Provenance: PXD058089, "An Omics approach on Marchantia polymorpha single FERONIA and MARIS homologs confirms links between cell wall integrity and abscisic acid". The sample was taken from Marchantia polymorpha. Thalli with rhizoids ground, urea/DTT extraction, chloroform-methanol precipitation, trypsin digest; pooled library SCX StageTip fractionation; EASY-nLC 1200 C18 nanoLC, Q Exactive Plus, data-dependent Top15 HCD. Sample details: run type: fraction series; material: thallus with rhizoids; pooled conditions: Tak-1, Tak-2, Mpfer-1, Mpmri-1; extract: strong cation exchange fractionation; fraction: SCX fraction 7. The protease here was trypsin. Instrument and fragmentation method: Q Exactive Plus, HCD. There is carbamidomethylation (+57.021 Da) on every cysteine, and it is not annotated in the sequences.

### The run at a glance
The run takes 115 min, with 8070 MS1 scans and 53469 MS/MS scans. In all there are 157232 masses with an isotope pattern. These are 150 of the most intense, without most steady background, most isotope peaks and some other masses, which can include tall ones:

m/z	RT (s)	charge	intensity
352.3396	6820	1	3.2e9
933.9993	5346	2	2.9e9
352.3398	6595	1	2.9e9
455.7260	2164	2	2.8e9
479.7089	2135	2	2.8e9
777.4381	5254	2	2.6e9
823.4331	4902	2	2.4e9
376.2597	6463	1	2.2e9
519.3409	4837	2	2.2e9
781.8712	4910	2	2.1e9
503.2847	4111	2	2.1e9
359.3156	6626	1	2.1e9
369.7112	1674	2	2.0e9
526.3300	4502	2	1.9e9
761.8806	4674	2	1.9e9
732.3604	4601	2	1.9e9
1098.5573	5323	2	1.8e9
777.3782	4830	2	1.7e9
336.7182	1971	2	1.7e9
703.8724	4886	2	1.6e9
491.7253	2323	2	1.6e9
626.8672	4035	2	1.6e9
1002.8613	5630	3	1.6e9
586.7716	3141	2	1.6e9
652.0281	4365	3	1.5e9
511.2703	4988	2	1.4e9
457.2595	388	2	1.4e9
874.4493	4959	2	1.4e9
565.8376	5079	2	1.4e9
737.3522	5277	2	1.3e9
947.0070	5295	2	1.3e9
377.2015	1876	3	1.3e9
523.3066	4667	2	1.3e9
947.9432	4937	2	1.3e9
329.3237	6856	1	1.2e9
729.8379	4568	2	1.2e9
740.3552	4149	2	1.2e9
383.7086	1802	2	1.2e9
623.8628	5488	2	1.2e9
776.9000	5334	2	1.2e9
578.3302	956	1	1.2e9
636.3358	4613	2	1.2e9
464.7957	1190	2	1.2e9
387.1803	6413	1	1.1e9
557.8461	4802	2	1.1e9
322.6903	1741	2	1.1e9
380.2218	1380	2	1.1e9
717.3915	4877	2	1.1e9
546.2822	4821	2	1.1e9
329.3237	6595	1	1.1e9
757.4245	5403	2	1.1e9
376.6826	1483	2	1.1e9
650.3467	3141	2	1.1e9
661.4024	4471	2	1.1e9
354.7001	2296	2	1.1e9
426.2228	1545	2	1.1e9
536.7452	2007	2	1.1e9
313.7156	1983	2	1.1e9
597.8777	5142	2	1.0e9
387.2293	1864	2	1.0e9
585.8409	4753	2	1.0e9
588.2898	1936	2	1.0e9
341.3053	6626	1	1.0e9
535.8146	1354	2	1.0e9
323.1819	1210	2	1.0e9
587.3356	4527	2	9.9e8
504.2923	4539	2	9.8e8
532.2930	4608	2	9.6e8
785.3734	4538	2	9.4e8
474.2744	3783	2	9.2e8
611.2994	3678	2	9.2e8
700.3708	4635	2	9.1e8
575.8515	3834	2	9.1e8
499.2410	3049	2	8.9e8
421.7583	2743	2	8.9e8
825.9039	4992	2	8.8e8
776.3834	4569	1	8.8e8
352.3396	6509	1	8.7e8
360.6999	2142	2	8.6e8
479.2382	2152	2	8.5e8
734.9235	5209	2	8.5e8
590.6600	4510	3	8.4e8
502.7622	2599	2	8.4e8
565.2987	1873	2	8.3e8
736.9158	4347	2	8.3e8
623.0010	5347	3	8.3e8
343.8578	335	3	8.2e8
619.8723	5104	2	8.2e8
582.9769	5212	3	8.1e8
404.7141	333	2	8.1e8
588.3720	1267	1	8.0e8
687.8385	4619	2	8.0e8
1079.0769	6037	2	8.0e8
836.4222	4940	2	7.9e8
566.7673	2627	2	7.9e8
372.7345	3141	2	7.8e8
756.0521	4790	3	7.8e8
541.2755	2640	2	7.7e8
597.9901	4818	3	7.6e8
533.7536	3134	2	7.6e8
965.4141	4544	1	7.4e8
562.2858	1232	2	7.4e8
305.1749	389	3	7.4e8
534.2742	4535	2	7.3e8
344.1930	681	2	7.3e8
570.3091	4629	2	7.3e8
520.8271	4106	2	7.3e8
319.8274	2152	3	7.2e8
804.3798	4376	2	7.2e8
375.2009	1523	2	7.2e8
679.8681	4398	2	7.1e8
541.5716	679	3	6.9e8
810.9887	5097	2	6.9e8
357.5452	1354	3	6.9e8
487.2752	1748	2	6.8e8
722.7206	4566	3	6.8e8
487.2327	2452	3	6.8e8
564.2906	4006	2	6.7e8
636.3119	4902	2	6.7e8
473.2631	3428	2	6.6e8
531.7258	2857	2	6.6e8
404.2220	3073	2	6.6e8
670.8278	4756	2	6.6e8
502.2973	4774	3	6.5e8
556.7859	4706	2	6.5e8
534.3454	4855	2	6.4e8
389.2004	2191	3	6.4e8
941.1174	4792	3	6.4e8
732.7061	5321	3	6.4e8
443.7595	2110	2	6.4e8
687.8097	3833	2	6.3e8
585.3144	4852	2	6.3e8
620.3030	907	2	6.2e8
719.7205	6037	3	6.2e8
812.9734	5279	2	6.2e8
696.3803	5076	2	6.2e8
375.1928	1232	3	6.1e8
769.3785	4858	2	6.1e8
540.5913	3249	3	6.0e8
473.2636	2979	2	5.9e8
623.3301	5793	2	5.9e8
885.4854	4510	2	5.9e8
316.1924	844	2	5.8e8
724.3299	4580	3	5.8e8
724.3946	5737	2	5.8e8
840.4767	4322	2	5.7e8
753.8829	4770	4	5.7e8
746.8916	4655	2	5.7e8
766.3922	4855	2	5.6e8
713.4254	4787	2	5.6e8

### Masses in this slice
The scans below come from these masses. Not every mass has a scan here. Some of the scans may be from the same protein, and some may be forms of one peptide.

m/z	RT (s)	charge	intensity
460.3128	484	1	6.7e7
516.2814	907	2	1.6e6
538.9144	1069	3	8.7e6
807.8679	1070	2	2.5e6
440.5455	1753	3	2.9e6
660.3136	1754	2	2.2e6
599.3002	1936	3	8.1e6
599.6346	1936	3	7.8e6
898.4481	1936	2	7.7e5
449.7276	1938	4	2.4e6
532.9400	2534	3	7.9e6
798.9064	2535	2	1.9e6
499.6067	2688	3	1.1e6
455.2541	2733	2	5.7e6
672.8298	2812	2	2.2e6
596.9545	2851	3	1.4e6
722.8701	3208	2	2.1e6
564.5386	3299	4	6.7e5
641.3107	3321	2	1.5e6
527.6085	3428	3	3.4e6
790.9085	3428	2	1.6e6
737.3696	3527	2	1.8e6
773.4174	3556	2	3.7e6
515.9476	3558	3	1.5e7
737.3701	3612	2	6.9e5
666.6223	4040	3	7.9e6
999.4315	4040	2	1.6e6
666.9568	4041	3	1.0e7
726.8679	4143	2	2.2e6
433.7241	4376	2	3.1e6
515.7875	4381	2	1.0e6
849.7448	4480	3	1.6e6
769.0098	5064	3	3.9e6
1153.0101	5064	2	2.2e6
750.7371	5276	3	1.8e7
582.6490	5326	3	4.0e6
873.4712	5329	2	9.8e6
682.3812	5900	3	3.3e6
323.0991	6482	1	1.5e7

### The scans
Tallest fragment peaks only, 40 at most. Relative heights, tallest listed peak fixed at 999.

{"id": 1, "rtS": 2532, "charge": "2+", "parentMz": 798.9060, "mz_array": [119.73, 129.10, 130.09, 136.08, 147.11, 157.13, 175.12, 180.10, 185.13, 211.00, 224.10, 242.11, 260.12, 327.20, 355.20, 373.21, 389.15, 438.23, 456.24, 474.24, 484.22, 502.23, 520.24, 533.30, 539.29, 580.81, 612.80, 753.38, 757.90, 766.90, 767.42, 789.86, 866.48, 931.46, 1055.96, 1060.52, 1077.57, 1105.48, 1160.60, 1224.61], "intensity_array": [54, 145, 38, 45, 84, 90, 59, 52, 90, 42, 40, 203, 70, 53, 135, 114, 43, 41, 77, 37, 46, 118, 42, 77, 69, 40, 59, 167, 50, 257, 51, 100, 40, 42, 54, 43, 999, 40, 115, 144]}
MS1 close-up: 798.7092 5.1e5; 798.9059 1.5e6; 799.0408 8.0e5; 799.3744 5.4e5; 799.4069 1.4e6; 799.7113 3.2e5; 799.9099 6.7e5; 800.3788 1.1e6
Possible peptides:
1) GTTLM(+15.99)PNIGYGSNKK [99%]
Identified fragments: 147.11 [y1] | 533.30 [y5] | 753.38 [y7] | 866.48 [y8] | 1077.57 [y10] | 539.29 [y10^2+] | 612.80 [y11^2+] | 260.12 [b3] | 373.21 [b4] | 520.24 [b5] | 129.10 [y1-H2O] | 130.09 [y1-NH3] | 1160.60 [y11-CH4SO] | 580.81 [y11-CH4SO^2+] | 242.11 [b3-H2O] | 355.20 [b4-H2O] | 456.24 [b5-CH4SO] | 502.23 [b5-H2O] | 766.90 [parent-CH4SO^2+] | 136.08 [imm Y]

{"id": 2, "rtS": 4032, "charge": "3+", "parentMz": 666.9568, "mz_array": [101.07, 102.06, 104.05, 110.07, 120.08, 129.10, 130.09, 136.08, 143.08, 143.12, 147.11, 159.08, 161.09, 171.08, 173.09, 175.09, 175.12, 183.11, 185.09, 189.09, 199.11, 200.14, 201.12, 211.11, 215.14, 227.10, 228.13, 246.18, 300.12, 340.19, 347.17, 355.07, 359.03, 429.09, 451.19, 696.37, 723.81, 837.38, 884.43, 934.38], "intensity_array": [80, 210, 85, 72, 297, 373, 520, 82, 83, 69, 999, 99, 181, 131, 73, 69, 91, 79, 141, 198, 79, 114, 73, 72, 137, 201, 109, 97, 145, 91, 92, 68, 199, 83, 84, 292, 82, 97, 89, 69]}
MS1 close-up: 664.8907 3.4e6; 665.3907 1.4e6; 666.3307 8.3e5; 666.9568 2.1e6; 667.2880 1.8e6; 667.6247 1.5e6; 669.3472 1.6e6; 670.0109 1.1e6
Possible peptides:
1) TSEFSAFDNDGMPTHDVK as its M+1 isotope [90%]
Identified fragments: 147.11 [y1] | 246.18 [y2] | 696.37 [y6] | 884.43 [y8] | 723.81 [y13^2+] | 189.09 [b2] | 129.10 [y1-H2O] | 130.09 [y1-NH3] | 171.08 [b2-H2O] | 300.12 [b3-H2O] | 161.09 [a2] | 159.08 [internal SA] | 199.11 [internal PT] | 451.19 [internal PTHD] | 102.06 [imm E] | 104.05 [imm M] | 110.07 [imm H] | 120.08 [imm F]

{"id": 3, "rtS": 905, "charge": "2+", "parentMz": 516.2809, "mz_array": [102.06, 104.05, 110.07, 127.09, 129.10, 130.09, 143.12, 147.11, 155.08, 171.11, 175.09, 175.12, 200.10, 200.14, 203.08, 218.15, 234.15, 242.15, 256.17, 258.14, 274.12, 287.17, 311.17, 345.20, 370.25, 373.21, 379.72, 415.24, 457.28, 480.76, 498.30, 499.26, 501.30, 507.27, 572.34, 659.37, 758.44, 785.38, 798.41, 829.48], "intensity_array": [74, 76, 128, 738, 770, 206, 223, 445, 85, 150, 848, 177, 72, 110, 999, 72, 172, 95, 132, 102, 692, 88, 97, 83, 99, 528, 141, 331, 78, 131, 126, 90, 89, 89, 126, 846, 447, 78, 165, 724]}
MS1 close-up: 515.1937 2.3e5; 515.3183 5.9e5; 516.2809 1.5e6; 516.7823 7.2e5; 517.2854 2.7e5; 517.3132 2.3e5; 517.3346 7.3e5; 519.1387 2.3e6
Possible peptides:
1) AMAVSAKPEK [99%]
Identified fragments: 147.11 [y1] | 373.21 [y3] | 501.30 [y4] | 572.34 [y5] | 659.37 [y6] | 758.44 [y7] | 379.72 [y7^2+] | 829.48 [y8] | 415.24 [y8^2+] | 480.76 [y9^2+] | 203.08 [b2] | 274.12 [b3] | 129.10 [y1-H2O] | 130.09 [y1-NH3] | 258.14 [y2-H2O] | 175.09 [a2] | 143.12 [internal AV-CO] | 171.11 [internal AV] | 200.14 [internal AK] | 287.17 [internal SAK] | 102.06 [imm E] | 104.05 [imm M]

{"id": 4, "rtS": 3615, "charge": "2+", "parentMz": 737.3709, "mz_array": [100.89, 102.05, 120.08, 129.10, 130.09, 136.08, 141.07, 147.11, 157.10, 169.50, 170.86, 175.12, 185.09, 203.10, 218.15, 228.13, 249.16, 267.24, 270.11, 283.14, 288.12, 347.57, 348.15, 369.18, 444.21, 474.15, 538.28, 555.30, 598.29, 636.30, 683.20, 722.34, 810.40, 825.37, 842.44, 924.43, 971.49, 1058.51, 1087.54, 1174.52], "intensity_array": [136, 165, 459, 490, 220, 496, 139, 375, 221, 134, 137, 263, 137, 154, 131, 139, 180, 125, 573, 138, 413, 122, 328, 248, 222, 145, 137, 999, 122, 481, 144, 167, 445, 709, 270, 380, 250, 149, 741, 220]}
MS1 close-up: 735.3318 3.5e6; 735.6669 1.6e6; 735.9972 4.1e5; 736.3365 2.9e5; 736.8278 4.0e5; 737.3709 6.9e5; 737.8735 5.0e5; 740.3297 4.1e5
Possible peptides:
1) VGASTSETSVPPWR [99%]
Identified fragments: 175.12 [y1] | 555.30 [y4] | 842.44 [y7] | 971.49 [y8] | 1058.51 [y9] | 157.10 [b2] | 228.13 [b3] | 538.28 [y4-NH3] | 129.10 [a2] | 102.05 [imm E]

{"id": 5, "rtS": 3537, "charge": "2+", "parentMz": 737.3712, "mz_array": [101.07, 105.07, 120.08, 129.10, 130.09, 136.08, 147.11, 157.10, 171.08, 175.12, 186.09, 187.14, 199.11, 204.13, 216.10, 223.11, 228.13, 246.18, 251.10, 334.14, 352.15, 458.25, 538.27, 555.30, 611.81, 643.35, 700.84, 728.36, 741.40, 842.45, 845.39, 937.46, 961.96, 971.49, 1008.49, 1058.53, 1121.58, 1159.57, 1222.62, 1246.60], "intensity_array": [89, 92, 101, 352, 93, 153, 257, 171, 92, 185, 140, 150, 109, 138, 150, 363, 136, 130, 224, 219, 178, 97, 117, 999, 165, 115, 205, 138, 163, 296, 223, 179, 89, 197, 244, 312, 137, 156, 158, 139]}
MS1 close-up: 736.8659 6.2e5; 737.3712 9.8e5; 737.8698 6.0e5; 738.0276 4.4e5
The same precursor as scan 4. Recurring here: scan 4's b2, b3, y1, y4, y7, y8 and y9.
Possible peptides:
1) VGASTSETSVPPWR [99%]
Identified fragments: 175.12 [y1] | 458.25 [y3] | 555.30 [y4] | 741.40 [y6] | 842.45 [y7] | 971.49 [y8] | 1058.53 [y9] | 1159.57 [y10] | 1246.60 [y11] | 157.10 [b2] | 228.13 [b3] | 538.27 [y4-NH3] | 129.10 [a2] | 728.36 [parent-H2O^2+] | 216.10 [internal GAS]

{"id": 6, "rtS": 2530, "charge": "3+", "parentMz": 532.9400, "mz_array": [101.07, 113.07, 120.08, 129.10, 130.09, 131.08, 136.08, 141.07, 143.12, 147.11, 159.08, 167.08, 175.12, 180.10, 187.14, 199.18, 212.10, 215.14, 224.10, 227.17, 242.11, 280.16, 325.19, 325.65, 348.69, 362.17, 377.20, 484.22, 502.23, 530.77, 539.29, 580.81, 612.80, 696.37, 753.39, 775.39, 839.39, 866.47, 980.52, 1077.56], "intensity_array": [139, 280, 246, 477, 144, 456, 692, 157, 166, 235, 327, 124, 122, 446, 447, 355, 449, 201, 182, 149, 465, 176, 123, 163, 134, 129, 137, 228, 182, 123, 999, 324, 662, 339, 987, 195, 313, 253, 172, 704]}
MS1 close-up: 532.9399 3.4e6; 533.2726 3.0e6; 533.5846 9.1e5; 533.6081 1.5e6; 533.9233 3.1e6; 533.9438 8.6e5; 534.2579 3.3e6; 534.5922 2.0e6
The same neutral mass as scan 1, at another charge and at about the same time. The peaks in common include scan 1's y1, y7, y8, y10, y10^2+ and y11^2+.
Possible peptides:
1) GTTLM(+15.99)PNIGYGSNKK [99%]
Identified fragments: 147.11 [y1] | 696.37 [y6] | 348.69 [y6^2+] | 753.39 [y7] | 377.20 [y7^2+] | 866.47 [y8] | 980.52 [y9] | 1077.56 [y10] | 539.29 [y10^2+] | 612.80 [y11^2+] | 159.08 [b2] | 129.10 [y1-H2O] | 130.09 [y1-NH3] | 530.77 [y10-NH3^2+] | 580.81 [y11-CH4SO^2+] | 141.07 [b2-H2O] | 242.11 [b3-H2O] | 502.23 [b5-H2O] | 131.08 [a2] | 187.14 [internal TL-CO] | 212.10 [internal PN] | 215.14 [internal TL] | 325.19 [internal PNI] | 362.17 [internal TLM(+15.99)] | 136.08 [imm Y]

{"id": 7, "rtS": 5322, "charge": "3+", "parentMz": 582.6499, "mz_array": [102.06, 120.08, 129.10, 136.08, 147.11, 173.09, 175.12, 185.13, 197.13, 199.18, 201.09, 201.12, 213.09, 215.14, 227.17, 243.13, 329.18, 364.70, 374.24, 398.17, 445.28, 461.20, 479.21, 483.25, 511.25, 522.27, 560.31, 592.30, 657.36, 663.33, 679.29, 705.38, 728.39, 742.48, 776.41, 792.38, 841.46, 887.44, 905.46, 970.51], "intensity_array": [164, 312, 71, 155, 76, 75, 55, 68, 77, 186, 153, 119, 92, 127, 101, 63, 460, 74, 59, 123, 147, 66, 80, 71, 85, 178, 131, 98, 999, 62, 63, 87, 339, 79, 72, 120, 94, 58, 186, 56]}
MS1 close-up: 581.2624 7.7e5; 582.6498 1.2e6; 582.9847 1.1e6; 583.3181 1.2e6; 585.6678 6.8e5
Possible peptides:
1) LLDSYLAEIAPDANLK [99%]
Identified fragments: 147.11 [y1] | 374.24 [y3] | 445.28 [y4] | 560.31 [y5] | 657.36 [y6] | 329.18 [y6^2+] | 728.39 [y7] | 364.70 [y7^2+] | 970.51 [y9] | 227.17 [b2] | 592.30 [b5] | 705.38 [b6] | 776.41 [b7] | 905.46 [b8] | 129.10 [y1-H2O] | 887.44 [b8-H2O] | 199.18 [a2] | 173.09 [internal AE-CO] | 185.13 [internal LA] | 201.09 [internal AE] | 213.09 [internal PD] | 215.14 [internal EI-CO] | 243.13 [internal EI] | 398.17 [internal PDAN] | 479.21 [internal LDSY] | 511.25 [internal PDANL] | 102.06 [imm E] | 136.08 [imm Y]

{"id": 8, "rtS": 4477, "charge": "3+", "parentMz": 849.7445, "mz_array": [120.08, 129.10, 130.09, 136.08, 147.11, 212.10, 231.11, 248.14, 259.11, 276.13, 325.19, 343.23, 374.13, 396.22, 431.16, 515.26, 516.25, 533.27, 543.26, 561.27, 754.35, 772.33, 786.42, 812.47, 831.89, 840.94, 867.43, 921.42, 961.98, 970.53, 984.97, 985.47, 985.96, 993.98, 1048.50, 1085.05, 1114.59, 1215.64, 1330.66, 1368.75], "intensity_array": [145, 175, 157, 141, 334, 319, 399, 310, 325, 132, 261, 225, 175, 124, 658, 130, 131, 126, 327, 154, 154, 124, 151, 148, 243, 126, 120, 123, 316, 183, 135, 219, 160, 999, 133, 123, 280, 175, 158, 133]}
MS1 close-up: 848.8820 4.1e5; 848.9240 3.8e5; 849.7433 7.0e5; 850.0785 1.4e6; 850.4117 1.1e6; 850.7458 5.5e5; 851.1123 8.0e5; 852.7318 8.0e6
Possible peptides:
1) QFDGLPNIANM(+15.99)DTGSGTSTQHLVK [90%]
Identified fragments: 147.11 [y1] | 812.47 [y7] | 970.53 [y9] | 1114.59 [y11] | 1215.64 [y12] | 1330.66 [y13] | 831.89 [y16^2+] | 993.98 [y19^2+] | 276.13 [b2] | 561.27 [b5] | 129.10 [y1-H2O] | 130.09 [y1-NH3] | 961.98 [y19-CH4SO^2+] | 984.97 [y19-H2O^2+] | 985.47 [y19-NH3^2+] | 259.11 [b2-NH3] | 374.13 [b3-NH3] | 431.16 [b4-NH3] | 543.26 [b5-H2O] | 754.35 [b7-H2O] | 867.43 [b8-H2O] | 248.14 [a2] | 533.27 [a5] | 212.10 [internal PN] | 325.19 [internal LPN] | 396.22 [internal PNIA] | 120.08 [imm F]

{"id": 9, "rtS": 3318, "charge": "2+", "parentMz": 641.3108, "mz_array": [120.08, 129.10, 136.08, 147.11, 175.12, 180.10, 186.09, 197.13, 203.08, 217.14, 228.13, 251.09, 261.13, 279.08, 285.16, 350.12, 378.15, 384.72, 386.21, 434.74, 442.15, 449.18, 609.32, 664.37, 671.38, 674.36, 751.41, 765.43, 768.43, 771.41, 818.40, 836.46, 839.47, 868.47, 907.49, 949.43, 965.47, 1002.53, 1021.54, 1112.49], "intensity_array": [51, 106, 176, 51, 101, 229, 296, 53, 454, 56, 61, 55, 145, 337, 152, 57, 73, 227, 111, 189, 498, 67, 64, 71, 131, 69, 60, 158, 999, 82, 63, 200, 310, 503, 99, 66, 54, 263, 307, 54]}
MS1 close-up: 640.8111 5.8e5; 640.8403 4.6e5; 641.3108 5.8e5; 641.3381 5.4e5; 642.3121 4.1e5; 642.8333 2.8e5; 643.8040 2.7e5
Possible peptides:
1) M(+15.99)MYAPPAGTGLR as its M+1 isotope [50%]
2) MM(+15.99)YAPPAGTGLR as its M+1 isotope [40%]
The peaks do not settle the modification site.
Identified fragments (top candidate): 175.12 [y1] | 671.38 [y7] | 768.43 [y8] | 384.72 [y8^2+] | 839.47 [y9] | 1002.53 [y10] | 279.08 [b2] | 442.15 [b3] | 751.41 [y8-NH3] | 378.15 [b3-CH4SO] | 449.18 [b4-CH4SO] | 251.09 [a2] | 136.08 [imm Y]

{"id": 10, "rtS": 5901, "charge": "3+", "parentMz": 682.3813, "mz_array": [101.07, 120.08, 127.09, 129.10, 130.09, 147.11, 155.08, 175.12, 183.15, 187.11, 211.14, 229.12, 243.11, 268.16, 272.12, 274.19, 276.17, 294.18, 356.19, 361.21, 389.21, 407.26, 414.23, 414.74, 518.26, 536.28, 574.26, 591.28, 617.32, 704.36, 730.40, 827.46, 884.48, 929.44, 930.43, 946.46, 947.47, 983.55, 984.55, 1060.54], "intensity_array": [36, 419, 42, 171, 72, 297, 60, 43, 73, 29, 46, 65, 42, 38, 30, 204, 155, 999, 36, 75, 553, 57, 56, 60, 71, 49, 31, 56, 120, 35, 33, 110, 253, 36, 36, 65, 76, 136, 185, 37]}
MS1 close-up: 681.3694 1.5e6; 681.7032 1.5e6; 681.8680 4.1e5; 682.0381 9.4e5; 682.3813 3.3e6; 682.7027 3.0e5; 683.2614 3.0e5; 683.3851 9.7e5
Possible peptides: unidentified

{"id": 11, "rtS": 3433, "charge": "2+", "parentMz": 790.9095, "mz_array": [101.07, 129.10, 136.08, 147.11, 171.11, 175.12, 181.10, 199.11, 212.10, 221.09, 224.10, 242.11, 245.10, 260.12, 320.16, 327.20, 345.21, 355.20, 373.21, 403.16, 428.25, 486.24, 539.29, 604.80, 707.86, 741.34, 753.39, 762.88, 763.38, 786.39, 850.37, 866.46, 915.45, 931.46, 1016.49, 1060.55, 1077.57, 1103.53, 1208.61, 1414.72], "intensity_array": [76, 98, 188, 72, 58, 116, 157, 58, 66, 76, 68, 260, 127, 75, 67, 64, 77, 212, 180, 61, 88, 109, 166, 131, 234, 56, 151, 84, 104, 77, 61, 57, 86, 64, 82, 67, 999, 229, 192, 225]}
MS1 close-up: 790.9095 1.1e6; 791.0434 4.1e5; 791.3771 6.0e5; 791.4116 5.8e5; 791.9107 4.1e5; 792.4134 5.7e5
Compared with scan 1, the neutral mass is about 15.99 Da lighter. Shared peaks include scan 1's b3, b4, y1, y7, y10 and y10^2+. Shifted by that mass, divided by the ion's charge: that scan's y11^2+ to 604.80.
Possible peptides:
1) GTTLMPNIGYGSNKK [90%]
Identified fragments: 147.11 [y1] | 753.39 [y7] | 1077.57 [y10] | 539.29 [y10^2+] | 1208.61 [y11] | 604.80 [y11^2+] | 260.12 [b3] | 373.21 [b4] | 129.10 [y1-H2O] | 1060.55 [y10-NH3] | 242.11 [b3-H2O] | 355.20 [b4-H2O] | 486.24 [b5-H2O] | 345.21 [a4] | 171.11 [internal IG] | 212.10 [internal PN] | 221.09 [internal GY] | 136.08 [imm Y]

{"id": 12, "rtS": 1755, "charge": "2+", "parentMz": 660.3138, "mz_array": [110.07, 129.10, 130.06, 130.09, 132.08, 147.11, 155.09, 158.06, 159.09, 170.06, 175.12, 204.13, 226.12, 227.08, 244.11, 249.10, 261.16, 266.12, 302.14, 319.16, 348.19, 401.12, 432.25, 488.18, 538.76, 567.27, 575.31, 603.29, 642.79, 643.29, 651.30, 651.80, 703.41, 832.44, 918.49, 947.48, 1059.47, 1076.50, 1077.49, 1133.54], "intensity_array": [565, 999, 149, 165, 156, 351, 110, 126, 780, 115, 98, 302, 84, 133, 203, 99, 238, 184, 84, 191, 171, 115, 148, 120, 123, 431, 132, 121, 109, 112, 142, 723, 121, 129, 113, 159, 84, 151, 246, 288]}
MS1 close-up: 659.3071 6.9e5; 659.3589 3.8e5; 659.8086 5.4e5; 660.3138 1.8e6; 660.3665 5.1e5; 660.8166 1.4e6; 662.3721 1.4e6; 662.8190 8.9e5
Possible peptides:
1) WGEDEKNLSNK [99%]
Identified fragments: 147.11 [y1] | 261.16 [y2] | 348.19 [y3] | 575.31 [y5] | 703.41 [y6] | 832.44 [y7] | 947.48 [y8] | 538.76 [y9^2+] | 1133.54 [y10] | 567.27 [y10^2+] | 244.11 [b2] | 488.18 [b4] | 1059.47 [b9] | 129.10 [y1-H2O] | 130.09 [y1-NH3] | 651.30 [parent-H2O^2+] | 651.80 [parent-NH3^2+] | 159.09 [imm W]

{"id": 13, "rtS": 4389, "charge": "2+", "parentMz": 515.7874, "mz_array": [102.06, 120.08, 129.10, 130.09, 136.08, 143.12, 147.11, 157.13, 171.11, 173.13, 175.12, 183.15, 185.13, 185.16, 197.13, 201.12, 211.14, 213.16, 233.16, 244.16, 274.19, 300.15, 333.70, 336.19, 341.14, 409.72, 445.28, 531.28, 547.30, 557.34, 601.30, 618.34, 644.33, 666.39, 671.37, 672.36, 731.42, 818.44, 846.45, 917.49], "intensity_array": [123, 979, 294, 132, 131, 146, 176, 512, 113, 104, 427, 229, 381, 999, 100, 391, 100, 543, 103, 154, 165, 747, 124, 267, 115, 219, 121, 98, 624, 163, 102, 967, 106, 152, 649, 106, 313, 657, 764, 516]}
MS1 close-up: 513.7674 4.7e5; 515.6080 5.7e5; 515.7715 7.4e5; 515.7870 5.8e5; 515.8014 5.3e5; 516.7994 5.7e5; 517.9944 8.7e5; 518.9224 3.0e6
Possible peptides:
1) IADIAGAMLR [99%]
Identified fragments: 175.12 [y1] | 547.30 [y5] | 618.34 [y6] | 731.42 [y7] | 846.45 [y8] | 917.49 [y9] | 185.13 [b2] | 300.15 [b3] | 157.13 [a2]

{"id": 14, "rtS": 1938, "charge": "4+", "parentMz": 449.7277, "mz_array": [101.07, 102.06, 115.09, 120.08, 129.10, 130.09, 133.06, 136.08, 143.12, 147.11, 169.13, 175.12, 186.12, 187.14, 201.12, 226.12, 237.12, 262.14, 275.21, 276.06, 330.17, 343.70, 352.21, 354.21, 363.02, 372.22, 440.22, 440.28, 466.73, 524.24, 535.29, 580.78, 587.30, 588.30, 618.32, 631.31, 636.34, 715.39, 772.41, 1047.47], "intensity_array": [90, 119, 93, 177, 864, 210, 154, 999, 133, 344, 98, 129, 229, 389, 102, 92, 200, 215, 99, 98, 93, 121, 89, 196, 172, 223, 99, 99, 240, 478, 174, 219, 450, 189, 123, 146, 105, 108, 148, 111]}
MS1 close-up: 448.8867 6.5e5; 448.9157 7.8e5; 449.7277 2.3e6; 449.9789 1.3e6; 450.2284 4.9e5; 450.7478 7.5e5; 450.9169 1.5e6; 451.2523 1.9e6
Possible peptides:
1) KAATYTIDCGKPVEDK [99%]
Identified fragments: 147.11 [y1] | 262.14 [y2] | 587.30 [y5] | 715.39 [y6] | 772.41 [y7] | 466.73 [y8^2+] | 1047.47 [y9] | 524.24 [y9^2+] | 580.78 [y10^2+] | 631.31 [y11^2+] | 372.22 [b4] | 535.29 [b5] | 636.34 [b6] | 129.10 [y1-H2O] | 130.09 [y1-NH3] | 354.21 [b4-H2O] | 618.32 [b6-H2O] | 186.12 [internal GK] | 276.06 [internal DC] | 102.06 [imm E] | 136.08 [imm Y]

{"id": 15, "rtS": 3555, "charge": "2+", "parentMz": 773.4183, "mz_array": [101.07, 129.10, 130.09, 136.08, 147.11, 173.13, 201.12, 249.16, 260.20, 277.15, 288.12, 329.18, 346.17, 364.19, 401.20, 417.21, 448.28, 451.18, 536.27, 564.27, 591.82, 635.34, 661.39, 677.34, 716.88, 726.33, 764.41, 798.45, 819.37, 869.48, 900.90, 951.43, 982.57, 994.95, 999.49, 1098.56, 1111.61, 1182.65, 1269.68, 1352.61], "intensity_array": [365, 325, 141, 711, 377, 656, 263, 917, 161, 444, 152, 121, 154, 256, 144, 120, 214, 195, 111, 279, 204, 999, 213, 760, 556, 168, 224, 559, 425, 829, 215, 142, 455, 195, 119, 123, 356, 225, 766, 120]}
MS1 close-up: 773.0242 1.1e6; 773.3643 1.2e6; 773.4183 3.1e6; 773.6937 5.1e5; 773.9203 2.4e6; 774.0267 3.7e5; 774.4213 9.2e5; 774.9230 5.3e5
Possible peptides:
1) IYSAEIAHNVSTLK [99%]
Identified fragments: 147.11 [y1] | 260.20 [y2] | 448.28 [y4] | 661.39 [y6] | 798.45 [y7] | 869.48 [y8] | 982.57 [y9] | 1111.61 [y10] | 1182.65 [y11] | 591.82 [y11^2+] | 1269.68 [y12] | 635.34 [y12^2+] | 716.88 [y13^2+] | 277.15 [b2] | 364.19 [b3] | 564.27 [b5] | 999.49 [b9] | 1098.56 [b10] | 129.10 [y1-H2O] | 130.09 [y1-NH3] | 346.17 [b3-H2O] | 417.21 [b4-H2O] | 249.16 [a2] | 536.27 [a5] | 764.41 [parent-H2O^2+] | 288.12 [internal SAE] | 401.20 [internal SAEI] | 451.18 [internal YSAE] | 136.08 [imm Y]

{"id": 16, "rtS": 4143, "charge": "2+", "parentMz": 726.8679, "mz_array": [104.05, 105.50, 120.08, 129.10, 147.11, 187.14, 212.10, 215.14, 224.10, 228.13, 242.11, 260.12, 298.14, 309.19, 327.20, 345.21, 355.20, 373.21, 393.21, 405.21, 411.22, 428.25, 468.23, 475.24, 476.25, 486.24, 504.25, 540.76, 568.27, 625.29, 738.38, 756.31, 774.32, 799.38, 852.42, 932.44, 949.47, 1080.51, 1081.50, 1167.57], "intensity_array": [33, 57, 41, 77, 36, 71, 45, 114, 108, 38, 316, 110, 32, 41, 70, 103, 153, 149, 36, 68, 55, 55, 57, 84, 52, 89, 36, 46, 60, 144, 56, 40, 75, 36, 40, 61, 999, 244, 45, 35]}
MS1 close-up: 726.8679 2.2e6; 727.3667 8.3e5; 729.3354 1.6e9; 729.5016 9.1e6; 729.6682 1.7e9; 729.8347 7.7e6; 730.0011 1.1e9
Against scan 11, the neutral mass is about 128.08 Da lighter. The peaks in common include that scan's b3, b4 and y1. Shifted by that mass, divided by the ion's charge: scan 11's y7 to 625.29 (y6 here), y10 to 949.47 (y9 here), y10^2+ to 475.24 (y9^2+ here), y11 to 1080.51 (y10 here), y11^2+ to 540.76 (y10^2+ here).
Possible peptides:
1) GTTLMPNIGYGSNK [90%]
Identified fragments: 147.11 [y1] | 405.21 [y4] | 568.27 [y5] | 625.29 [y6] | 738.38 [y7] | 852.42 [y8] | 949.47 [y9] | 475.24 [y9^2+] | 1080.51 [y10] | 540.76 [y10^2+] | 260.12 [b3] | 373.21 [b4] | 504.25 [b5] | 129.10 [y1-H2O] | 932.44 [y9-NH3] | 242.11 [b3-H2O] | 355.20 [b4-H2O] | 486.24 [b5-H2O] | 345.21 [a4] | 476.25 [a5] | 187.14 [internal TL-CO] | 212.10 [internal PN] | 215.14 [internal TL] | 228.13 [internal NI] | 104.05 [imm M]

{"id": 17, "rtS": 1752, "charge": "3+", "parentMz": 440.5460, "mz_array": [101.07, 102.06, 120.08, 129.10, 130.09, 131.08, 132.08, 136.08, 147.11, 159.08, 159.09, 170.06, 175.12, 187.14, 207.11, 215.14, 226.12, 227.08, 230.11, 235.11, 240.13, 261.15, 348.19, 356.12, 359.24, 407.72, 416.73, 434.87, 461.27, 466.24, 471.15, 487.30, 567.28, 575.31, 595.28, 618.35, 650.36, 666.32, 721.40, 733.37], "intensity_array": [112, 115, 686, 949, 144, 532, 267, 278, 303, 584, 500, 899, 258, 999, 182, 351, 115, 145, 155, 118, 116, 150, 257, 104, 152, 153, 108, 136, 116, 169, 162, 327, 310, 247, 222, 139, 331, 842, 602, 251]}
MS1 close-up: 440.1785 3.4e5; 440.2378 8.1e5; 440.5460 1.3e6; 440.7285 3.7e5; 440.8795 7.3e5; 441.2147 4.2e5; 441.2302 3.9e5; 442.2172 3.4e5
The same neutral mass as scan 12, at another charge and at about the same time. Recurring here: that scan's y1, y2, y3, y5 and y10^2+.
Possible peptides:
1) WGEDEKNLSNK [99%]
Identified fragments: 147.11 [y1] | 261.15 [y2] | 131.08 [y2^2+] | 348.19 [y3] | 461.27 [y4] | 575.31 [y5] | 416.73 [y7^2+] | 567.28 [y10^2+] | 129.10 [y1-H2O] | 130.09 [y1-NH3] | 407.72 [y7-H2O^2+] | 434.87 [parent-NH3^3+] | 102.06 [imm E] | 159.09 [imm W]

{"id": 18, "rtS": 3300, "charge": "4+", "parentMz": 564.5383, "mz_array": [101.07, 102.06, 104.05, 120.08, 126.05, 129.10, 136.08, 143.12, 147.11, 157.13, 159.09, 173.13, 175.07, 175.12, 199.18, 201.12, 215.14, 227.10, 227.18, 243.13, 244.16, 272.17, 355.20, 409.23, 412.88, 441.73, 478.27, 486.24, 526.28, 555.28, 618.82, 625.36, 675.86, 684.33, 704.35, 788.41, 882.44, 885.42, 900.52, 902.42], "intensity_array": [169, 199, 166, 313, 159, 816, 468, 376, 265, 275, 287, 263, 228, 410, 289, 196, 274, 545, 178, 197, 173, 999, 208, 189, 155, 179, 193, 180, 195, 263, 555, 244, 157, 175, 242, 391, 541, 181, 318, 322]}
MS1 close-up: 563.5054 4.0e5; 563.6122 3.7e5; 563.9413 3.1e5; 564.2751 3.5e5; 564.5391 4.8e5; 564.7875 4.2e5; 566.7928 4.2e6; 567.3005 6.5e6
Possible peptides:
1) DSPPPSVPELPEKPTSSTPHR [90%]
Identified fragments: 175.12 [y1] | 409.23 [y3] | 684.33 [y6] | 882.44 [y8] | 441.73 [y8^2+] | 618.82 [y11^2+] | 412.88 [y11^3+] | 788.41 [y14^2+] | 175.07 [a2] | 355.20 [internal PEK] | 478.27 [internal PPPSV] | 102.06 [imm E]

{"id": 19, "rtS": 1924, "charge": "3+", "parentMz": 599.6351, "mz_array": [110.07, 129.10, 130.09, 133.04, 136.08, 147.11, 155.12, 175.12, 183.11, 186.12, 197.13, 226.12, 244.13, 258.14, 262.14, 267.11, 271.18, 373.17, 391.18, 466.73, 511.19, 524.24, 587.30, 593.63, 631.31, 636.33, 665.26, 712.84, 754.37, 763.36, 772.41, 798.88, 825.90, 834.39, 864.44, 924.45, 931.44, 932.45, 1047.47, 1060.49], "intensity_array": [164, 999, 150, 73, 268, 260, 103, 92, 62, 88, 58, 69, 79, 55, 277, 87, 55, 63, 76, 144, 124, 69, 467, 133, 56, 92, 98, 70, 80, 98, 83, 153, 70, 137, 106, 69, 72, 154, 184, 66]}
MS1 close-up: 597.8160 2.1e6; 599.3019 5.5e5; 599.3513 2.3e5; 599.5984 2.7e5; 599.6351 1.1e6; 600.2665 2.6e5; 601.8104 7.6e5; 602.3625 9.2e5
Possible peptides:
1) KAATYTIDCGKPVEDK as its M+1 isotope [99%]
Identified fragments: 147.11 [y1] | 262.14 [y2] | 391.18 [y3] | 587.30 [y5] | 772.41 [y7] | 932.45 [y8] | 466.73 [y8^2+] | 1047.47 [y9] | 524.24 [y9^2+] | 631.31 [y11^2+] | 712.84 [y12^2+] | 763.36 [y13^2+] | 798.88 [y14^2+] | 834.39 [y15^2+] | 271.18 [b3] | 636.33 [b6] | 864.44 [b8] | 129.10 [y1-H2O] | 130.09 [y1-NH3] | 244.13 [y2-H2O] | 373.17 [y3-H2O] | 754.37 [y13-H2O^2+] | 825.90 [y15-NH3^2+] | 183.11 [b2-NH3] | 593.63 [parent-NH3^3+] | 186.12 [internal GK] | 197.13 [internal PV] | 133.04 [imm C(cam)] | 136.08 [imm Y]

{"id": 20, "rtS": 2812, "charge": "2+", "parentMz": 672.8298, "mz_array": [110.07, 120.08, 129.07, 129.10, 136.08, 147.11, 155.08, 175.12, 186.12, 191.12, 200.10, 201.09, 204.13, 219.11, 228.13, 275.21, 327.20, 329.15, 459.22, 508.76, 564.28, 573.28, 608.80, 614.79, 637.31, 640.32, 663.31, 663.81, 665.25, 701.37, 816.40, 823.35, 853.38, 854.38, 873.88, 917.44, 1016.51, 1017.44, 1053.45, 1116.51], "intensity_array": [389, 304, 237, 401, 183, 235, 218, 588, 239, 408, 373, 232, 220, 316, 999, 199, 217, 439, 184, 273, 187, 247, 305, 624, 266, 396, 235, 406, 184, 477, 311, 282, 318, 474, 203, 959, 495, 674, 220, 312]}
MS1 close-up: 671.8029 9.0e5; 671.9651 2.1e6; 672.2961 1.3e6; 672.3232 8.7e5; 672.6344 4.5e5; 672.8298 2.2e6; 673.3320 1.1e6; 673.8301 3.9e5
Possible peptides:
1) AGAEVTDHEIFR [99%]
Identified fragments: 175.12 [y1] | 701.37 [y5] | 816.40 [y6] | 917.44 [y7] | 459.22 [y7^2+] | 1016.51 [y8] | 508.76 [y8^2+] | 573.28 [y9^2+] | 608.80 [y10^2+] | 637.31 [y11^2+] | 129.07 [b2] | 200.10 [b3] | 329.15 [b4] | 564.28 [y9-H2O^2+] | 201.09 [internal AE] | 110.07 [imm H] | 120.08 [imm F]

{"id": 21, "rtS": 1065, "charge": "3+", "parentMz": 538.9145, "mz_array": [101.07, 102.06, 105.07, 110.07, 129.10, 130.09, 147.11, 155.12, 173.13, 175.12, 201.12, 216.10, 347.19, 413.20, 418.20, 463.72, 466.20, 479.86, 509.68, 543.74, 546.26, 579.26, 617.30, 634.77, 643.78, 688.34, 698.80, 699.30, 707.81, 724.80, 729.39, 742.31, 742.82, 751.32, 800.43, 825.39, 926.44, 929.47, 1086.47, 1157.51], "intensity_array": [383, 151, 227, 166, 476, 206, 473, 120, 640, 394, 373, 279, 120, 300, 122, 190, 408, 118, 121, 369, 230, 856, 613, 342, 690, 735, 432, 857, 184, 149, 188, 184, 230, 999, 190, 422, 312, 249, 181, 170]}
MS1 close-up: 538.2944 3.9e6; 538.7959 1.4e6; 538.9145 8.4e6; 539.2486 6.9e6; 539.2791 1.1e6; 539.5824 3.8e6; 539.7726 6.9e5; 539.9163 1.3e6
Possible peptides:
1) LSQEACTHAAQNER [99%]
Identified fragments: 175.12 [y1] | 418.20 [y3] | 546.26 [y4] | 617.30 [y5] | 688.34 [y6] | 825.39 [y7] | 413.20 [y7^2+] | 926.44 [y8] | 463.72 [y8^2+] | 1086.47 [y9] | 543.74 [y9^2+] | 1157.51 [y10] | 579.26 [y10^2+] | 643.78 [y11^2+] | 707.81 [y12^2+] | 751.32 [y13^2+] | 201.12 [b2] | 634.77 [y11-H2O^2+] | 698.80 [y12-H2O^2+] | 699.30 [y12-NH3^2+] | 742.31 [y13-H2O^2+] | 173.13 [a2] | 216.10 [internal SQ] | 101.07 [imm Q] | 102.06 [imm E] | 110.07 [imm H] | 742.82 [y13-H2O^2+ M+1]

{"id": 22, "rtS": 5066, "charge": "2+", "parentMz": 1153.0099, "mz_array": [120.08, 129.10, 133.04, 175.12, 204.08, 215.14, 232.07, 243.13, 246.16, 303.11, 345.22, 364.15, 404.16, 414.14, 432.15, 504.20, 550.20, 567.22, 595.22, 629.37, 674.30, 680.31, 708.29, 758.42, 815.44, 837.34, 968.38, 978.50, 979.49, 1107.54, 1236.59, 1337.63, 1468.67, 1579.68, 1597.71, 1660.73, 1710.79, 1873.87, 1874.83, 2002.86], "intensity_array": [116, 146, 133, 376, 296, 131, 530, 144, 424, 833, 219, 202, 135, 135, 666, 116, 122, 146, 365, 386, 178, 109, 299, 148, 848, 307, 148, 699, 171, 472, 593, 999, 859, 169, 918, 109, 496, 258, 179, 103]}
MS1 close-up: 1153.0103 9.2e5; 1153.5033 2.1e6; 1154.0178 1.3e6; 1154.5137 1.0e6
Possible peptides:
1) CAAEYLEMTEEYGEGNLVAR [99%]
Identified fragments: 175.12 [y1] | 246.16 [y2] | 345.22 [y3] | 629.37 [y6] | 758.42 [y7] | 815.44 [y8] | 978.50 [y9] | 1107.54 [y10] | 1236.59 [y11] | 1337.63 [y12] | 1468.67 [y13] | 1597.71 [y14] | 1710.79 [y15] | 1873.87 [y16] | 232.07 [b2] | 303.11 [b3] | 432.15 [b4] | 595.22 [b5] | 708.29 [b6] | 837.34 [b7] | 968.38 [b8] | 414.14 [b4-H2O] | 133.04 [a1] | 204.08 [a2] | 404.16 [a4] | 567.22 [a5] | 680.31 [a6] | 215.14 [internal LE-CO] | 243.13 [internal LE] | 364.15 [internal AEY]

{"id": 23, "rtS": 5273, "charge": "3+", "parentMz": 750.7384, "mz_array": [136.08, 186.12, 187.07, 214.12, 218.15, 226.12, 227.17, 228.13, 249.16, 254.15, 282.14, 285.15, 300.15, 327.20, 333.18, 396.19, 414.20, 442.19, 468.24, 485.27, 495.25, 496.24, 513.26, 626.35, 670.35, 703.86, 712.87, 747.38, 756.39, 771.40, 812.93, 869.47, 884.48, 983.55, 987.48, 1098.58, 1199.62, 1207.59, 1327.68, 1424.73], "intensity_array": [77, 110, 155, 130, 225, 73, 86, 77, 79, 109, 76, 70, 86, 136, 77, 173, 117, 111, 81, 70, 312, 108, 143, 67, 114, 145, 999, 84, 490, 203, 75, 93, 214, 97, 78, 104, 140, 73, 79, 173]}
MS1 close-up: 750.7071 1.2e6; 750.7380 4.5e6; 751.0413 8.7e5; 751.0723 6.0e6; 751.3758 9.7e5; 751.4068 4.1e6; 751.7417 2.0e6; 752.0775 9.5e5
Possible peptides:
1) EGINVLLSPGATDVLTSHLDAK [99%]
Identified fragments: 218.15 [y2] | 333.18 [y3] | 670.35 [y6] | 771.40 [y7] | 884.48 [y8] | 983.55 [y9] | 1098.58 [y10] | 1199.62 [y11] | 1327.68 [y13] | 1424.73 [y14] | 712.87 [y14^2+] | 756.39 [y15^2+] | 812.93 [y16^2+] | 869.47 [y17^2+] | 187.07 [b2] | 300.15 [b3] | 414.20 [b4] | 513.26 [b5] | 626.35 [b6] | 703.86 [y14-H2O^2+] | 747.38 [y15-H2O^2+] | 282.14 [b3-H2O] | 396.19 [b4-H2O] | 495.25 [b5-H2O] | 485.27 [a5] | 186.12 [internal NV-CO] | 214.12 [internal NV] | 226.12 [internal PGA] | 227.17 [internal LL] | 228.13 [internal IN] | 285.15 [internal GIN] | 327.20 [internal INV] | 442.19 [internal PGATD]

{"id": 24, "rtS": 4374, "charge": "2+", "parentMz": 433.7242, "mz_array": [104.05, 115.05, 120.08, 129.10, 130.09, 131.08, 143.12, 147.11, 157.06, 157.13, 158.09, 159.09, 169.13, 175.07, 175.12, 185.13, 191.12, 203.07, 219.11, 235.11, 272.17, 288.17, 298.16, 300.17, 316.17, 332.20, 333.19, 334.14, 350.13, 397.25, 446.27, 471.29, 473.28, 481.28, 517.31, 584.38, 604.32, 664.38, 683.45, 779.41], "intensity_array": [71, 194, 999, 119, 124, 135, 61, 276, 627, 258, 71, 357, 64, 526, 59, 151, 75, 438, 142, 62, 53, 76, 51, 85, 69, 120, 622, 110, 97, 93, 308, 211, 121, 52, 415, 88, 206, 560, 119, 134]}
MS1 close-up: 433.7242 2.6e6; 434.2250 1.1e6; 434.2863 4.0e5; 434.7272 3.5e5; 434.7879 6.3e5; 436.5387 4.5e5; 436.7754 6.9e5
Possible peptides:
1) SDFALWK [98%]
Identified fragments: 147.11 [y1] | 333.19 [y2] | 446.27 [y3] | 517.31 [y4] | 664.38 [y5] | 779.41 [y6] | 203.07 [b2] | 350.13 [b3] | 129.10 [y1-H2O] | 130.09 [y1-NH3] | 316.17 [y2-NH3] | 175.07 [a2] | 157.13 [internal AL-CO] | 185.13 [internal AL] | 191.12 [internal FA-CO] | 219.11 [internal FA] | 272.17 [internal LW-CO] | 300.17 [internal LW] | 332.20 [internal FAL] | 334.14 [internal DFA] | 120.08 [imm F] | 159.09 [imm W]

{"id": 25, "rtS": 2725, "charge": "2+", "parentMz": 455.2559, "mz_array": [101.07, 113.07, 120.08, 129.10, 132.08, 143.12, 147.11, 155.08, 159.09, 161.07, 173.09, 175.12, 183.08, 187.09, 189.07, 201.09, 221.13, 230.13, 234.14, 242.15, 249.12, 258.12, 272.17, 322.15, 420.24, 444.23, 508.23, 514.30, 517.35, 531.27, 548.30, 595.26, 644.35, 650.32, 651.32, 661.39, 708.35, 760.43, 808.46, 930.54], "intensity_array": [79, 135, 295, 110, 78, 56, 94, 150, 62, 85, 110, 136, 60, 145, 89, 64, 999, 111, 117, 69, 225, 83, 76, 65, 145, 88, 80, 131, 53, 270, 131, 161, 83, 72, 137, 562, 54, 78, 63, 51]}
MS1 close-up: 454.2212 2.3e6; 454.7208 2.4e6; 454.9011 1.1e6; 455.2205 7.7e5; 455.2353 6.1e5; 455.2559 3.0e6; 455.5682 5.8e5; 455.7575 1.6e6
Possible peptides:
1) TFLQSVSK [99%]
Identified fragments: 147.11 [y1] | 234.14 [y2] | 420.24 [y4] | 548.30 [y5] | 661.39 [y6] | 808.46 [y7] | 249.12 [b2] | 129.10 [y1-H2O] | 221.13 [a2] | 242.15 [internal LQ] | 101.07 [imm Q] | 120.08 [imm F]

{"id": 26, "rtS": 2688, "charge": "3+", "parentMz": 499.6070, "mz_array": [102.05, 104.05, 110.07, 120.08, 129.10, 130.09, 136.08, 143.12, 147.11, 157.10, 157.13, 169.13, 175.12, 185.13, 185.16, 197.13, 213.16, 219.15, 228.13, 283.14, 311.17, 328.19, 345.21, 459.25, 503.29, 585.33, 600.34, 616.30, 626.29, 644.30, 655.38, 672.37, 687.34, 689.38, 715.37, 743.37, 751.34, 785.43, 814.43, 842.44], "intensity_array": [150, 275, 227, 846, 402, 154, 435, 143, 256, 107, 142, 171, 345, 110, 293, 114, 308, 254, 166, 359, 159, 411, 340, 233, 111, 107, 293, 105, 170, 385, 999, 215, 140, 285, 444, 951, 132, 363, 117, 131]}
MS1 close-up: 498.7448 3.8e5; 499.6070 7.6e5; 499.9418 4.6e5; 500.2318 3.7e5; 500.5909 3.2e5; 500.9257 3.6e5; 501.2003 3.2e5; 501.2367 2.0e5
Possible peptides:
1) LRDDGSVVPVNPTK [90%]
Identified fragments: 147.11 [y1] | 345.21 [y3] | 459.25 [y4] | 655.38 [y6] | 328.19 [y6^2+] | 644.30 [b6] | 743.37 [b7] | 842.44 [b8] | 129.10 [y1-H2O] | 130.09 [y1-NH3] | 626.29 [b6-H2O] | 616.30 [a6] | 715.37 [a7] | 814.43 [a8] | 311.17 [internal PVN]

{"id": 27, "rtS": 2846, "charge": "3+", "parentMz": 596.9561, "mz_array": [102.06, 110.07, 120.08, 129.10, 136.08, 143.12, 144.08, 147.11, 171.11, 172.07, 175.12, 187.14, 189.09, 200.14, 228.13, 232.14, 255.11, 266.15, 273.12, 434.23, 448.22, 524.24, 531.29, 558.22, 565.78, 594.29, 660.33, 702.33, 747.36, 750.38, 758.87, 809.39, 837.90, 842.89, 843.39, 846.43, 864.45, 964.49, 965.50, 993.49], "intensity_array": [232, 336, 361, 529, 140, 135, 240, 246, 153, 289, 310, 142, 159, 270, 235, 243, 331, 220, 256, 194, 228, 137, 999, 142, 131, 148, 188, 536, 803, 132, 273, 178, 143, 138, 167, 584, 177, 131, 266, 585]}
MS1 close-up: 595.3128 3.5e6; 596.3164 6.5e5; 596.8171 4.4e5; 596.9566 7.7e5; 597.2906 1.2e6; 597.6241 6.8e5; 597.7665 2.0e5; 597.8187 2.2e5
Possible peptides:
1) NGTLSEGHFVSEPTTGR [99%]
Identified fragments: 175.12 [y1] | 232.14 [y2] | 434.23 [y4] | 531.29 [y5] | 266.15 [y5^2+] | 660.33 [y6] | 747.36 [y7] | 846.43 [y8] | 993.49 [y9] | 565.78 [y10^2+] | 594.29 [y11^2+] | 702.33 [y13^2+] | 758.87 [y14^2+] | 809.39 [y15^2+] | 837.90 [y16^2+] | 172.07 [b2] | 273.12 [b3] | 255.11 [b3-H2O] | 144.08 [a2] | 102.06 [imm E] | 110.07 [imm H] | 120.08 [imm F]

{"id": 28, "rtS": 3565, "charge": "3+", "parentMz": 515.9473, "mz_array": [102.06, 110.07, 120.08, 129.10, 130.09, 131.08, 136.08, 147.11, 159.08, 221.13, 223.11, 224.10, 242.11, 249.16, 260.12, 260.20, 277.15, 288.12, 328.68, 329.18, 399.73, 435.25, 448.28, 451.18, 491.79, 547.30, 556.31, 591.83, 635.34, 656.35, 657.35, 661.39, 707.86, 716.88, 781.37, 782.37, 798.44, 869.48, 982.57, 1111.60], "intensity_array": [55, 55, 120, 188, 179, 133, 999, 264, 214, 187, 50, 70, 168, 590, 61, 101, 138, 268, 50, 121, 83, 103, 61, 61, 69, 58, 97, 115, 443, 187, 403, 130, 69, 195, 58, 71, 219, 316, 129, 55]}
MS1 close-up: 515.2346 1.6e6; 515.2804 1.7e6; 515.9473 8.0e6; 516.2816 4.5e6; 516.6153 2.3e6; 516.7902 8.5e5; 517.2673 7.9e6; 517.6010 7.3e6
Same neutral mass as scan 15, at another charge and at about the same time. The peaks in common include scan 15's y6, y7, y8, y9, y10, y11^2+, y12^2+ and y13^2+.
Possible peptides:
1) IYSAEIAHNVSTLK [99%]
Identified fragments: 147.11 [y1] | 260.20 [y2] | 448.28 [y4] | 661.39 [y6] | 798.44 [y7] | 399.73 [y7^2+] | 869.48 [y8] | 435.25 [y8^2+] | 982.57 [y9] | 491.79 [y9^2+] | 1111.60 [y10] | 556.31 [y10^2+] | 591.83 [y11^2+] | 635.34 [y12^2+] | 716.88 [y13^2+] | 277.15 [b2] | 129.10 [y1-H2O] | 130.09 [y1-NH3] | 547.30 [y10-H2O^2+] | 707.86 [y13-H2O^2+] | 249.16 [a2] | 131.08 [internal SA-CO] | 159.08 [internal SA] | 288.12 [internal SAE] | 451.18 [internal YSAE] | 102.06 [imm E] | 110.07 [imm H] | 136.08 [imm Y]

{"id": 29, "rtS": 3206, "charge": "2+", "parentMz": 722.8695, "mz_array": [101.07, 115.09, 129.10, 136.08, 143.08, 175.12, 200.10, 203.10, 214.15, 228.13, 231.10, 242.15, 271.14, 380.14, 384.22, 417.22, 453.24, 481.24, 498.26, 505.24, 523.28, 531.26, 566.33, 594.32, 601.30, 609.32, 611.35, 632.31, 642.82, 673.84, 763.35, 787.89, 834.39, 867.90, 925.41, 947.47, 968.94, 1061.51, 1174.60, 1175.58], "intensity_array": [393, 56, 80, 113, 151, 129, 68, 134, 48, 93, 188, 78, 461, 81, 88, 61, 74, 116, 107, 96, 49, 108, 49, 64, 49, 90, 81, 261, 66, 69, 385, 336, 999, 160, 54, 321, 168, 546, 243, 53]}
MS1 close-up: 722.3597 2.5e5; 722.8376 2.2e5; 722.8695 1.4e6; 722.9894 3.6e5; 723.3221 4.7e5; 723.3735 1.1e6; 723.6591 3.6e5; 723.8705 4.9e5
Possible peptides:
1) AAQLNIAMTNGNAR [99%]
Identified fragments: 175.12 [y1] | 417.22 [y4] | 531.26 [y5] | 632.31 [y6] | 763.35 [y7] | 834.39 [y8] | 947.47 [y9] | 1061.51 [y10] | 1174.60 [y11] | 143.08 [b2] | 271.14 [b3] | 384.22 [b4] | 498.26 [b5] | 611.35 [b6] | 642.82 [y12-H2O^2+] | 481.24 [b5-NH3] | 594.32 [b6-NH3] | 115.09 [a2] | 200.10 [internal AQ] | 214.15 [internal QL-CO] | 228.13 [internal LN] | 242.15 [internal QL] | 101.07 [imm Q]

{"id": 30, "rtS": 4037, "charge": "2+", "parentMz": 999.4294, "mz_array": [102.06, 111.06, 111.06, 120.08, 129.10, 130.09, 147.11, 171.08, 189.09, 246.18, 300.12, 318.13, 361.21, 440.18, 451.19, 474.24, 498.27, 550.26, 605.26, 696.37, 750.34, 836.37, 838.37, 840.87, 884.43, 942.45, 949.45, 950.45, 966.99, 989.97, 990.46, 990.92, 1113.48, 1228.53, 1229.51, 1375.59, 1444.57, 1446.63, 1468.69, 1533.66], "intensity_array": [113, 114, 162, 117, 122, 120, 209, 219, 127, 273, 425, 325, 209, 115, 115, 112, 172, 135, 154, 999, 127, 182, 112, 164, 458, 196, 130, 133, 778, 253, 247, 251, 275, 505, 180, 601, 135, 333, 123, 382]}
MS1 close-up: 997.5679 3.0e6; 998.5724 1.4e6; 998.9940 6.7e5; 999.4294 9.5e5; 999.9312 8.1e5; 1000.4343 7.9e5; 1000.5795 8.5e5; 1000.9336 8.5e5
Possible peptides:
1) TSEFSAFDNDGMPTHDVK [99%]
Identified fragments: 147.11 [y1] | 246.18 [y2] | 361.21 [y3] | 498.27 [y4] | 696.37 [y6] | 884.43 [y8] | 1228.53 [y11] | 1375.59 [y12] | 1446.63 [y13] | 1533.66 [y14] | 840.87 [y15^2+] | 189.09 [b2] | 318.13 [b3] | 129.10 [y1-H2O] | 130.09 [y1-NH3] | 171.08 [b2-H2O] | 300.12 [b3-H2O] | 605.26 [b6-H2O] | 990.92 [parent-NH3^2+] | 451.19 [internal PTHD] | 102.06 [imm E] | 120.08 [imm F]

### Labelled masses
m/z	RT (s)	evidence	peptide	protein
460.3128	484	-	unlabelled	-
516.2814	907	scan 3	AMAVSAKPEK	NPH3 domain-containing protein (A0A176WCD9)
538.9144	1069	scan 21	LSQEACTHAAQNER	NPH3 domain-containing protein (A0A176WCD9)
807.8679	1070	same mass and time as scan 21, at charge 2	LSQEACTHAAQNER	NPH3 domain-containing protein (A0A176WCD9)
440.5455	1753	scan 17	WGEDEKNLSNK	cysteine--tRNA ligase (A0A176W2Y4)
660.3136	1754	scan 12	WGEDEKNLSNK	cysteine--tRNA ligase (A0A176W2Y4)
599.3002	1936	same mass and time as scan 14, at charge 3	KAATYTIDCGKPVEDK	Large ribosomal subunit protein eL22 (A0A176VGD8)
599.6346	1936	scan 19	KAATYTIDCGKPVEDK as its M+1 isotope	Large ribosomal subunit protein eL22 (A0A176VGD8)
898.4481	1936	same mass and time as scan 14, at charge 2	KAATYTIDCGKPVEDK	Large ribosomal subunit protein eL22 (A0A176VGD8)
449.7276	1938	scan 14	KAATYTIDCGKPVEDK	Large ribosomal subunit protein eL22 (A0A176VGD8)
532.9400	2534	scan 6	GTTLM(+15.99)PNIGYGSNKK	Ribosomal protein L32e (A0A176WNJ9)
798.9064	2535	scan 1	GTTLM(+15.99)PNIGYGSNKK	Ribosomal protein L32e (A0A176WNJ9)
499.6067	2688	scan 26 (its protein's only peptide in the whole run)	LRDDGSVVPVNPTK	N-acetyltransferase domain-containing protein (A0A176VEH9) (rests on one peptide)
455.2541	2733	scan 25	TFLQSVSK	NPH3 domain-containing protein (A0A176WCD9)
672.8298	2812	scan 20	AGAEVTDHEIFR	cysteine--tRNA ligase (A0A176W2Y4)
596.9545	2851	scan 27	NGTLSEGHFVSEPTTGR	Ran guanine nucleotide release factor (A0A176VGS7)
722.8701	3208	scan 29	AAQLNIAMTNGNAR	Ribosomal protein L32e (A0A176WNJ9)
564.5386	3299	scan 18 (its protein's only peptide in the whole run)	DSPPPSVPELPEKPTSSTPHR	Arf-GAP domain-containing protein (A0AAF6BW98) (rests on one peptide)
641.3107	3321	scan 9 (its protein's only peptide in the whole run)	M(+15.99)MYAPPAGTGLR as its M+1 isotope (site uncertain)	Uncharacterized protein (A0A176W429) (rests on one peptide)
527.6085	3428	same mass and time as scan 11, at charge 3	GTTLMPNIGYGSNKK	Ribosomal protein L32e (A0A176WNJ9)
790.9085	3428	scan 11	GTTLMPNIGYGSNKK	Ribosomal protein L32e (A0A176WNJ9)
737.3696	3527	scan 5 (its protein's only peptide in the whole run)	VGASTSETSVPPWR	Uncharacterized protein (A0A176W429) (rests on one peptide)
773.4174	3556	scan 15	IYSAEIAHNVSTLK	Ribosomal protein L32e (A0A176WNJ9)
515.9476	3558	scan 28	IYSAEIAHNVSTLK	Ribosomal protein L32e (A0A176WNJ9)
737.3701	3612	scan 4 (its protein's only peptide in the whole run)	VGASTSETSVPPWR	Uncharacterized protein (A0A176W429) (rests on one peptide)
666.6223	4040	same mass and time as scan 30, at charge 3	TSEFSAFDNDGMPTHDVK	cysteine--tRNA ligase (A0A176W2Y4)
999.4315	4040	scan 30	TSEFSAFDNDGMPTHDVK	cysteine--tRNA ligase (A0A176W2Y4)
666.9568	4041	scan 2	TSEFSAFDNDGMPTHDVK as its M+1 isotope	cysteine--tRNA ligase (A0A176W2Y4)
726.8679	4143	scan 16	GTTLMPNIGYGSNK	Ribosomal protein L32e (A0A176WNJ9)
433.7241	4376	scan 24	SDFALWK	cysteine--tRNA ligase (A0A176W2Y4)
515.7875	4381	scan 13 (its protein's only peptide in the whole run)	IADIAGAMLR	MMS19 nucleotide excision repair protein (A0A176VWC6) (rests on one peptide)
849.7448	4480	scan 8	QFDGLPNIANM(+15.99)DTGSGTSTQHLVK	Ran guanine nucleotide release factor (A0A176VGS7)
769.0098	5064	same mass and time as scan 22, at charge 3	CAAEYLEMTEEYGEGNLVAR	NPH3 domain-containing protein (A0A176WCD9)
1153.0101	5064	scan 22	CAAEYLEMTEEYGEGNLVAR	NPH3 domain-containing protein (A0A176WCD9)
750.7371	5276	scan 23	EGINVLLSPGATDVLTSHLDAK	cysteine--tRNA ligase (A0A176W2Y4)
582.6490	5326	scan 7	LLDSYLAEIAPDANLK	NPH3 domain-containing protein (A0A176WCD9)
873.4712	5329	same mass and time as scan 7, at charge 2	LLDSYLAEIAPDANLK	NPH3 domain-containing protein (A0A176WCD9)
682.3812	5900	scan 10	unlabelled	-
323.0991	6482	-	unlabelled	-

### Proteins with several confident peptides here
- Scans 1, 6, 11, 15, 16, 28 and 29: 4 peptides of Ribosomal protein L32e (AXG93_4875s1540, A0A176WNJ9). These scans cover residues 49-63, 92-105 and 113-126 of its 133 residues.
- Scans 2, 12, 17, 20, 23, 24 and 30: 5 peptides of cysteine--tRNA ligase (AXG93_2015s1170, A0A176W2Y4). These scans cover residues 337-370, 469-475, 632-642 and 845-862 of its 919 residues.
- Scans 3, 7, 21, 22 and 25: 5 peptides of NPH3 domain-containing protein (AXG93_1513s1120, A0A176WCD9). These scans cover residues 52-61, 218-237, 517-532, 585-598 and 693-700 of its 743 residues.
- Scans 4, 5 and 9: 2 peptides of Uncharacterized protein (AXG93_2015s1320, A0A176W429). These scans cover residues 20-33 and 60-71 of its 157 residues.
- Scans 8 and 27: 2 peptides of Ran guanine nucleotide release factor (AXG93_2584s1440, A0A176VGS7). These scans cover residues 15-31 and 141-164 of its 233 residues.